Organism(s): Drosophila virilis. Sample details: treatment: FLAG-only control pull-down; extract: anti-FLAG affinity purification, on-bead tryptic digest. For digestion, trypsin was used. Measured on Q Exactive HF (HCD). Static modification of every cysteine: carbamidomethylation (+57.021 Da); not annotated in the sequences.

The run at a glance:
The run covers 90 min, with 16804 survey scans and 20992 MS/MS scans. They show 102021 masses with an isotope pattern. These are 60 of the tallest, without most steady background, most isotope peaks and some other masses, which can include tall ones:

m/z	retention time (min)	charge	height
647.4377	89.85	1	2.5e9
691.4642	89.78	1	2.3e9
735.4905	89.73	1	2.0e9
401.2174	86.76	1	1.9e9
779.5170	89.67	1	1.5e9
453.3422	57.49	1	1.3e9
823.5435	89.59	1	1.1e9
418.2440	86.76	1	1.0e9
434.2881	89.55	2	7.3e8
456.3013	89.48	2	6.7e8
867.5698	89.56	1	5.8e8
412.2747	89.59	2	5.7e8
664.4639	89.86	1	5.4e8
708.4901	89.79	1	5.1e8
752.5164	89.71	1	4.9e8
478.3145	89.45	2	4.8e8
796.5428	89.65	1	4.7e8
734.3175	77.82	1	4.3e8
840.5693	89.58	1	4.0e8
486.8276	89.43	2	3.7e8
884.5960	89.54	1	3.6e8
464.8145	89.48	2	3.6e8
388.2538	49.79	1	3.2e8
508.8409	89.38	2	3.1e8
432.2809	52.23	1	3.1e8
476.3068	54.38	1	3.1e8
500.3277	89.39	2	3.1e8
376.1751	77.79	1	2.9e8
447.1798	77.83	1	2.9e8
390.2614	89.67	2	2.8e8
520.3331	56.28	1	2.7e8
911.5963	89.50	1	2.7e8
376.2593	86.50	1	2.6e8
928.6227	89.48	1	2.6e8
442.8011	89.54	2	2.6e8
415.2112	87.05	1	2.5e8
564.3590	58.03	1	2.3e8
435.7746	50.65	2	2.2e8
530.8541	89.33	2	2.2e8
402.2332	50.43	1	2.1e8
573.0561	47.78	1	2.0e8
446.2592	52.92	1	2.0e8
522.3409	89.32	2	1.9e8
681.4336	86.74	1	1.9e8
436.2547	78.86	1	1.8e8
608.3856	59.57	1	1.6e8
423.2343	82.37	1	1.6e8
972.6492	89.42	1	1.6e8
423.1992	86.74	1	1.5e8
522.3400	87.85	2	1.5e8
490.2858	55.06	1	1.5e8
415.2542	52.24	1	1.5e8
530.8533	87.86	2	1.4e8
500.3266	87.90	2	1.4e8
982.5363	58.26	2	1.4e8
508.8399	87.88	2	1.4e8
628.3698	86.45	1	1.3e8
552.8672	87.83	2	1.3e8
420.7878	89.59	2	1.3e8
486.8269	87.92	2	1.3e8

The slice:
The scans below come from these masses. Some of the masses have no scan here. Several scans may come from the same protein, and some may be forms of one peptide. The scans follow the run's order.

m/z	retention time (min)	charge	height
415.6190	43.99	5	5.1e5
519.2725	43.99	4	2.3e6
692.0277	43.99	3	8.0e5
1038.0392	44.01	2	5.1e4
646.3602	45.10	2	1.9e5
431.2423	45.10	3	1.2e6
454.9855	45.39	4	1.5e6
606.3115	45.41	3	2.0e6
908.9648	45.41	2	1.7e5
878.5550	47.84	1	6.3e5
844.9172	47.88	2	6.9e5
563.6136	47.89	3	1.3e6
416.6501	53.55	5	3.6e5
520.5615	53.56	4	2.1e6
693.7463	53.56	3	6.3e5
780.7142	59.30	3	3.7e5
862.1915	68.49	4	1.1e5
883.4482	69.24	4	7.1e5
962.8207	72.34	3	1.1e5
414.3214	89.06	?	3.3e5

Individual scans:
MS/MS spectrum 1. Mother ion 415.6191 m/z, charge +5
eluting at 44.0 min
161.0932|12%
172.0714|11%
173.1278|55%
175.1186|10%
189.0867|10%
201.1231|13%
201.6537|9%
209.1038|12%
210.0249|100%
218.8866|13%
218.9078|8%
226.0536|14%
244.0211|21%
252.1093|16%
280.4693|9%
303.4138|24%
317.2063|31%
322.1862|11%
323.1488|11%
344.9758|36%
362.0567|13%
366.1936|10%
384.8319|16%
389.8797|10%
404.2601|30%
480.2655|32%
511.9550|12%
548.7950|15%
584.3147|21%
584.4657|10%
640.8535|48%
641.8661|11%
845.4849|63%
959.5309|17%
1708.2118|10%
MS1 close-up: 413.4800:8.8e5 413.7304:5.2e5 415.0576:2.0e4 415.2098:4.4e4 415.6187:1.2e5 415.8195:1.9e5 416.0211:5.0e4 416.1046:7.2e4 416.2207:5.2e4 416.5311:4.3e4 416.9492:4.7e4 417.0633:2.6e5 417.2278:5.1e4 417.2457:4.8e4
Ion assignments:
175.1186  y1 +R
404.2601  y3 +KT
317.2063  y5++ +TK
845.4849  y7 +PD
959.5309  y8 +N
480.2655  y8++
548.7950  y9++ +H
366.1936  y9+++
584.3147  y10++ +A
389.8797  y10+++
640.8535  y11++ +I
189.0867  b2 +TS
161.0932  a2
172.0714  int GN
173.1278  int TV-CO
201.1231  int TV
209.1038  int AH
252.1093  int HN
322.1862  int IAH
Ranked matches: {"TSGNYATVIAHNPDTKKTR": "near certain"}

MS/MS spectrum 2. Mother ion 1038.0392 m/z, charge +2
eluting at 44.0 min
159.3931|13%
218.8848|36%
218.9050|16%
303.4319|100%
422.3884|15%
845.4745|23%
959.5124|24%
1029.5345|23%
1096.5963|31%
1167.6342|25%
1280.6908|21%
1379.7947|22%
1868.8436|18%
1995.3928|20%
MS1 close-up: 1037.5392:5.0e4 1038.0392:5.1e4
Ion assignments:
845.4745  y7
959.5124  y8 +N
1096.5963  y9 +H
1167.6342  y10 +A
1280.6908  y11 +I
1379.7947  y12 +V
Ranked matches: {"TSGNYATVIAHNPDTKKTR at M+1": "very likely"}

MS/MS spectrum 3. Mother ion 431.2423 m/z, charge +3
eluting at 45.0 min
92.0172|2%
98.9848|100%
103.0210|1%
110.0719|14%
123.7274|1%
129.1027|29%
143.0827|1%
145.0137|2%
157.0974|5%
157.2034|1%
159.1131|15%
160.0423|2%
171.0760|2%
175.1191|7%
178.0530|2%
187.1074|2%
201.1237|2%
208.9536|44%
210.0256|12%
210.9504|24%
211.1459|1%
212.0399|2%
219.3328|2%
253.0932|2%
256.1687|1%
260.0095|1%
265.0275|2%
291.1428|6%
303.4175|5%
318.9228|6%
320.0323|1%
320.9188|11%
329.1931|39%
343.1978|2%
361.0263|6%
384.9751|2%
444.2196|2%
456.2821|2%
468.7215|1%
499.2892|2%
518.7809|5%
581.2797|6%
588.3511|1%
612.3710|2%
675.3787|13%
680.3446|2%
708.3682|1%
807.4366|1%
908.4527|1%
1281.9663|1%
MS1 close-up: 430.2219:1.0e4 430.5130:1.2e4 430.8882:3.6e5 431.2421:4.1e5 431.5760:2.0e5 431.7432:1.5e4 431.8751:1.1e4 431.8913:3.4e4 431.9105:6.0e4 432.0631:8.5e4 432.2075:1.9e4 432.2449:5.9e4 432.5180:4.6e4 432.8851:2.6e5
Ion assignments:
175.1191  y1 +R
329.1931  y3 +PG
444.2196  y4 +D
581.2797  y5 +H
291.1428  y5++
680.3446  y6 +V
908.4527  y8 +DI
518.7809  y9++ +K
157.0974  b2 +GV
256.1687  b3 +V
499.2892  b5 +KD
612.3710  b6 +I
129.1027  a2
343.1978  int VKD
456.2821  int VKDI
110.0719  immonium H
Ranked matches: {"GVVKDIVHDPGR": "near certain"}

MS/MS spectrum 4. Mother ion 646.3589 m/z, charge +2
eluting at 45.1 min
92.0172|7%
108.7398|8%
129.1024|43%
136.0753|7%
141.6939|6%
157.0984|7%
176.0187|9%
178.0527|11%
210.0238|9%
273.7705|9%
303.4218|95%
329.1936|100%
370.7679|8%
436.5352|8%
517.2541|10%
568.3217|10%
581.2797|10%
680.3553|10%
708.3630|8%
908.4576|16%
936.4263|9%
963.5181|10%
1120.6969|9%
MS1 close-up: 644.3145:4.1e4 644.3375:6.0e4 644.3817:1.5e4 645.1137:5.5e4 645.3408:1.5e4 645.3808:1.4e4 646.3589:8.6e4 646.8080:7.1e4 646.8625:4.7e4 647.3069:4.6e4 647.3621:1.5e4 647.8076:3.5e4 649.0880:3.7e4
Same neutral mass as scan 3, in a different charge state and at about the same time. Recurring here: that scan's b2, y3, y5, y6 and y8.
Ion assignments:
329.1936  y3 +PGR
581.2797  y5 +HD
680.3553  y6 +V
908.4576  y8 +DI
568.3217  y10++ +VK
157.0984  b2 +GV
963.5181  b9
129.1024  a2
Ranked matches: {"GVVKDIVHDPGR": "very likely"}

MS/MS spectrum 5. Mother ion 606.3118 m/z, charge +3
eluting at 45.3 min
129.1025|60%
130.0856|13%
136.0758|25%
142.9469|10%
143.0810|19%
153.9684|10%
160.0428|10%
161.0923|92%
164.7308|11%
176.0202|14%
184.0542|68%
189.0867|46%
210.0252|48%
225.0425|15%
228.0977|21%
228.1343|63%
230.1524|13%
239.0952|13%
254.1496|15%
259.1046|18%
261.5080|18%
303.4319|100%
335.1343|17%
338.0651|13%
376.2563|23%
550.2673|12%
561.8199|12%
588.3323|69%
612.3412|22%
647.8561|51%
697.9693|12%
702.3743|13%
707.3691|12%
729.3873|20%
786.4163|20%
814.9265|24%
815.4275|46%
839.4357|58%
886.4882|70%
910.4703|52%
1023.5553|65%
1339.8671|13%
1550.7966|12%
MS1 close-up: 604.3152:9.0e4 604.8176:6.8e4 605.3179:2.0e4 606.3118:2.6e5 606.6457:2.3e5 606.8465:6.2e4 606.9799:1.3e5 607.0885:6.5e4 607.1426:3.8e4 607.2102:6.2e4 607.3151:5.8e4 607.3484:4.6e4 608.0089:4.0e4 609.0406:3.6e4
Against scan 1, the neutral mass is about 257.15 Da lighter. Shared peaks include scan 1's b2. Moved by the same mass: scan 1's y7 to 588.3323 (y5 here), y8 to 702.3743 (y6 here).
Ion assignments:
376.2563  y3 +TKK
588.3323  y5 +PD
702.3743  y6 +N
839.4357  y7 +H
910.4703  y8 +A
1023.5553  y9 +I
561.8199  y10++ +V
612.3412  y11++ +T
647.8561  y12++ +A
729.3873  y13++ +Y
786.4163  y14++ +N
814.9265  y15++ +G
189.0867  b2 +TS
129.1025  y1-H2O
130.0856  y1-NH3
228.0977  b3-H2O
161.0923  a2
259.1046  int SGN
335.1343  int GNY
136.0758  immonium Y
815.4275  y15++ iso1
Ranked matches: {"TSGNYATVIAHNPDTKK": "near certain"}

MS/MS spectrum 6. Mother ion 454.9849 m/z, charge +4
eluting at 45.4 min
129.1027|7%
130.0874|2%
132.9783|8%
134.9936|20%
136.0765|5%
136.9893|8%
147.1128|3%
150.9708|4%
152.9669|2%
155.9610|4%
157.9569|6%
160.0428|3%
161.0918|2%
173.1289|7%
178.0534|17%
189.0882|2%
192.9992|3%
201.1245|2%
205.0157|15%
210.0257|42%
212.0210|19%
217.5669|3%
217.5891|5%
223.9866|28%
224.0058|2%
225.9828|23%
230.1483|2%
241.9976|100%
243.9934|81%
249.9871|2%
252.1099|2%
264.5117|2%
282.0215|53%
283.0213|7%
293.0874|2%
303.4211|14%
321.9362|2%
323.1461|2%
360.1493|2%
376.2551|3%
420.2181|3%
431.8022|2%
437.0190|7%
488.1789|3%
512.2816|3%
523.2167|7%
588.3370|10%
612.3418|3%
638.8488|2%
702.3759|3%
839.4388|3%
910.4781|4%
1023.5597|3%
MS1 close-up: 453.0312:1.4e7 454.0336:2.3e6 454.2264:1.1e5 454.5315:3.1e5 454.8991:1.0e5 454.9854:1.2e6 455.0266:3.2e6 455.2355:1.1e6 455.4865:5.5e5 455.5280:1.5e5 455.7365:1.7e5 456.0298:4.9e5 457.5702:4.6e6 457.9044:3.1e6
The same neutral mass as scan 5, in a different charge state and at about the same time. Recurring here: that scan's b2, y3, y5, y6, y7, y8, y9 and y11++.
Ion assignments:
147.1128  y1 +K
376.2551  y3 +TK
588.3370  y5 +PD
702.3759  y6 +N
839.4388  y7 +H
420.2181  y7++
910.4781  y8 +A
1023.5597  y9 +I
512.2816  y9++
612.3418  y11++ +TV
189.0882  b2 +TS
360.1493  b4 +GN
523.2167  b5 +Y
129.1027  y1-H2O
130.0874  y1-NH3
638.8488  y12-H2O++
161.0918  a2
136.0765  immonium Y
Ranked matches: {"TSGNYATVIAHNPDTKK": "very likely"}

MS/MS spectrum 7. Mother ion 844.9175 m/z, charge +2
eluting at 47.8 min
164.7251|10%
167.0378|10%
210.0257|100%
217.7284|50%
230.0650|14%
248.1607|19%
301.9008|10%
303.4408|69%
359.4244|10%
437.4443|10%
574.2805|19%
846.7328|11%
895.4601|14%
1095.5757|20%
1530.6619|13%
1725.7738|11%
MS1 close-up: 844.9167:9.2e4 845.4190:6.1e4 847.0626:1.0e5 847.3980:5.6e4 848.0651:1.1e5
Compared with scan 6, this peptide measures about 128.09 Da lighter. Shifted by that mass: that scan's y3 to 248.1607 (y2 here), y6 to 574.2805 (y5 here), y9 to 895.4601 (y8 here).
Ion assignments:
248.1607  y2 +TK
574.2805  y5 +NPD
895.4601  y8 +IAH
1095.5757  y10 +TV
Ranked matches: {"TSGNYATVIAHNPDTK": "very likely"}

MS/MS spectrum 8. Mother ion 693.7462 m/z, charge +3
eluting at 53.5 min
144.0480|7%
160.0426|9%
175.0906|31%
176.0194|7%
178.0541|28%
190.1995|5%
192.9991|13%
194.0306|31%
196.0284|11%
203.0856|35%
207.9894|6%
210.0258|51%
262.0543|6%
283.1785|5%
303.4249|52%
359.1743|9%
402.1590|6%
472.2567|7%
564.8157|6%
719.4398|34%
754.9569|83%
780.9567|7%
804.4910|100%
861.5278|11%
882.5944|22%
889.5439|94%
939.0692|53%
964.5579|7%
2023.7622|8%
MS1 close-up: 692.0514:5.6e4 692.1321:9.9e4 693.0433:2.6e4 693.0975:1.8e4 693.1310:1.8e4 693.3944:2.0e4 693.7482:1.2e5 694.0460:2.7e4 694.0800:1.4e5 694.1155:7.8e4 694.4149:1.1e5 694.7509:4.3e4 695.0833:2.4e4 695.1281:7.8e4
Ion assignments:
882.5944  y8
719.4398  y14++
754.9569  y15++ +A
804.4910  y16++ +V
889.5439  y18++ +GI
939.0692  y19++ +V
203.0856  b2 +AM
359.1743  b4 +VG
472.2567  b5 +I
175.0906  a2
Ranked matches: {"AMVGIVAGGGRIDKPILKAGR": "very likely"}

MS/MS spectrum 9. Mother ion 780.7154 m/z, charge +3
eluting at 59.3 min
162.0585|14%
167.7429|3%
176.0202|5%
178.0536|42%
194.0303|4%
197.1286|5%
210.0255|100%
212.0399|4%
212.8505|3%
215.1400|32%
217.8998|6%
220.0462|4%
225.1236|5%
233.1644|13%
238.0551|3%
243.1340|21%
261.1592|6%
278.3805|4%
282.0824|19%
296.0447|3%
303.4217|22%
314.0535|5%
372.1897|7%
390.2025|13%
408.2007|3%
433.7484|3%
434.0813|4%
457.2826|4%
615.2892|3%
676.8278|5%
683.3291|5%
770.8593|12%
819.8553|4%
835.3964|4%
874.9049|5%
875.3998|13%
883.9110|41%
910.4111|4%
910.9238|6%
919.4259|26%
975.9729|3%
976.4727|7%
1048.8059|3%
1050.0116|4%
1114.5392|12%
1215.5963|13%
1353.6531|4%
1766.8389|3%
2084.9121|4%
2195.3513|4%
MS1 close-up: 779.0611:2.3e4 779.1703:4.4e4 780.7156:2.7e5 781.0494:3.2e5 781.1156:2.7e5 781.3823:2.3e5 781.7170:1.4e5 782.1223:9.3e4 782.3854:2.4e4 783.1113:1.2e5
Ion assignments:
683.3291  y5
1114.5392  y9
1215.5963  y10 +T
676.8278  y11++ +H
770.8593  y13++ +GM
835.3964  y14++ +E
883.9110  y15++ +P
919.4259  y16++ +A
975.9729  y17++ +I
243.1340  b2 +EL
390.2025  b3 +F
910.9238  b16++
874.9049  y15-H2O++
875.3998  y15-NH3++
910.4111  y16-H2O++
225.1236  b2-H2O
372.1897  b3-H2O
215.1400  a2
233.1644  int LF-CO
261.1592  int LF
976.4727  y17++ iso1
Ranked matches: {"ELFIAPEGMHTGQFVYCGRK": "near certain"}

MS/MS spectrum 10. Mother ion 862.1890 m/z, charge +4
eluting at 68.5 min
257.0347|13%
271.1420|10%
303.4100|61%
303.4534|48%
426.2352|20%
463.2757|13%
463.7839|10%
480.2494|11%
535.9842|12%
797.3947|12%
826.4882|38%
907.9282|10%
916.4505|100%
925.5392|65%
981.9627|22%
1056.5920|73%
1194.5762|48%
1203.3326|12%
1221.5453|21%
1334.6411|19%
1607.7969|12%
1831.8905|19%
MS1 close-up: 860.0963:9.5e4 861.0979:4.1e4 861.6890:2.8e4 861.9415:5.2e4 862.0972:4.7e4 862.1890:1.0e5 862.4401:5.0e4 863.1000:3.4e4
Ion assignments:
1221.5453  y10
1334.6411  y11 +I
1831.8905  y16
916.4505  y16++
981.9627  y17++ +M
1194.5762  y21++
826.4882  b8
925.5392  b9 +V
463.2757  b9++
1056.5920  b10 +M
907.9282  y16-NH3++
271.1420  int GNV
426.2352  int PLSQ
Ranked matches: {"KATLQIGNVMPLSQMPEGTIICNLEEKTGDR at M+2": "toss-up"}

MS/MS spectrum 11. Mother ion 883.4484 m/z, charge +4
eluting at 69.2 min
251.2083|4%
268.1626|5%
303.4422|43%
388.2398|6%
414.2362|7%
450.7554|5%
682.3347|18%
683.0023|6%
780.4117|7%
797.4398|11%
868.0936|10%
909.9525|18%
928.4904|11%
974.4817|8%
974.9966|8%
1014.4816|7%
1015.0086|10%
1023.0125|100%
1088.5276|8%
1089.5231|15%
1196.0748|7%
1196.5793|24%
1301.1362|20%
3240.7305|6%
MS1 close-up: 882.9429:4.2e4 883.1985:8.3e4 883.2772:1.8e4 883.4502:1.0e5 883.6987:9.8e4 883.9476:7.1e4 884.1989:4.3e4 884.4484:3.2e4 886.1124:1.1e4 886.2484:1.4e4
Ion assignments:
388.2398  y3 +RGR
909.9525  y16++
974.4817  y17++ +E
1023.0125  y18++ +P
682.3347  y18+++
1088.5276  y19++ +M
1196.0748  y21++ +SQ
1301.1362  y23++ +PL
414.2362  b4
797.4398  b8
928.4904  b9 +M
1014.4816  y18-NH3++
268.1626  b3-H2O
780.4117  b8-NH3
1196.5793  y21++ iso1
Ranked matches: {"ATLQIGNVMPLSQMPEGTIICNLEEKTGDRGR at M+2": "very likely"}

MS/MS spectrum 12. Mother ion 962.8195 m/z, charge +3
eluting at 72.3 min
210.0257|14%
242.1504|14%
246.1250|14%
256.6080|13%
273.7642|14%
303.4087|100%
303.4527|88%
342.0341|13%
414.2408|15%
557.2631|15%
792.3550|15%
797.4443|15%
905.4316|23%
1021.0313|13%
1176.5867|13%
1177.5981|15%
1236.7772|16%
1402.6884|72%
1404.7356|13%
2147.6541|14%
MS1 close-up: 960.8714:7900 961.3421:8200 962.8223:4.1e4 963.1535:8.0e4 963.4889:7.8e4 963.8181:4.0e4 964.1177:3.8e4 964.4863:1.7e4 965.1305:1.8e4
Ion assignments:
792.3550  y6
905.4316  y7 +I
1176.5867  y10 +GTI
1402.6884  y12 +PE
414.2408  b4
797.4443  b8
1177.5981  y10 iso1
Ranked matches: {"ATLQIGNVMPLSQMPEGTIICNLEEK": "toss-up"}

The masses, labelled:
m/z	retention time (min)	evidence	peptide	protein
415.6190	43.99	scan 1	TSGNYATVIAHNPDTKKTR	Large ribosomal subunit protein uL2 (B4LDV0)
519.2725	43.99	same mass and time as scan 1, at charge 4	TSGNYATVIAHNPDTKKTR	Large ribosomal subunit protein uL2 (B4LDV0)
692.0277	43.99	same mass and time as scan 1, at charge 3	TSGNYATVIAHNPDTKKTR	Large ribosomal subunit protein uL2 (B4LDV0)
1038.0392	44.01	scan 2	TSGNYATVIAHNPDTKKTR at M+1	Large ribosomal subunit protein uL2 (B4LDV0)
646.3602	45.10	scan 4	GVVKDIVHDPGR	Large ribosomal subunit protein uL2 (B4LDV0)
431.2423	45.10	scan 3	GVVKDIVHDPGR	Large ribosomal subunit protein uL2 (B4LDV0)
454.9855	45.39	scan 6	TSGNYATVIAHNPDTKK	Large ribosomal subunit protein uL2 (B4LDV0)
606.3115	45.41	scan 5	TSGNYATVIAHNPDTKK	Large ribosomal subunit protein uL2 (B4LDV0)
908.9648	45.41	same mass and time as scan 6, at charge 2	TSGNYATVIAHNPDTKK	Large ribosomal subunit protein uL2 (B4LDV0)
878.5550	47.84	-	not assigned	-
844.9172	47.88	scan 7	TSGNYATVIAHNPDTK	Large ribosomal subunit protein uL2 (B4LDV0)
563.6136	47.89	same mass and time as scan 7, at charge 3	TSGNYATVIAHNPDTK	Large ribosomal subunit protein uL2 (B4LDV0)
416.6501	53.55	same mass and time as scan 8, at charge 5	AMVGIVAGGGRIDKPILKAGR	Large ribosomal subunit protein uL2 (B4LDV0)
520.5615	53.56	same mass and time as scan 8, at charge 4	AMVGIVAGGGRIDKPILKAGR	Large ribosomal subunit protein uL2 (B4LDV0)
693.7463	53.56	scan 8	AMVGIVAGGGRIDKPILKAGR	Large ribosomal subunit protein uL2 (B4LDV0)
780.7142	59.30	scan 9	ELFIAPEGMHTGQFVYCGRK	Large ribosomal subunit protein uL2 (B4LDV0)
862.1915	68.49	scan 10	KATLQIGNVMPLSQMPEGTIICNLEEKTGDR at M+2 (uncertain)	Large ribosomal subunit protein uL2 (B4LDV0), if the peptide is right
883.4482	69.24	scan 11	ATLQIGNVMPLSQMPEGTIICNLEEKTGDRGR at M+2	Large ribosomal subunit protein uL2 (B4LDV0)
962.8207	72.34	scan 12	ATLQIGNVMPLSQMPEGTIICNLEEK (uncertain)	Large ribosomal subunit protein uL2 (B4LDV0), if the peptide is right
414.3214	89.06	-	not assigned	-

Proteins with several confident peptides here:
- Scans 1, 2, 3, 4, 5, 6, 7, 8, 9 and 11: 7 peptides of Large ribosomal subunit protein uL2 (Dvir\GJ12374, B4LDV0). These scans cover residues 43-54, 74-125, 129-147 and 164-184 of its 256 residues. Scans 10 and 12 may belong here too.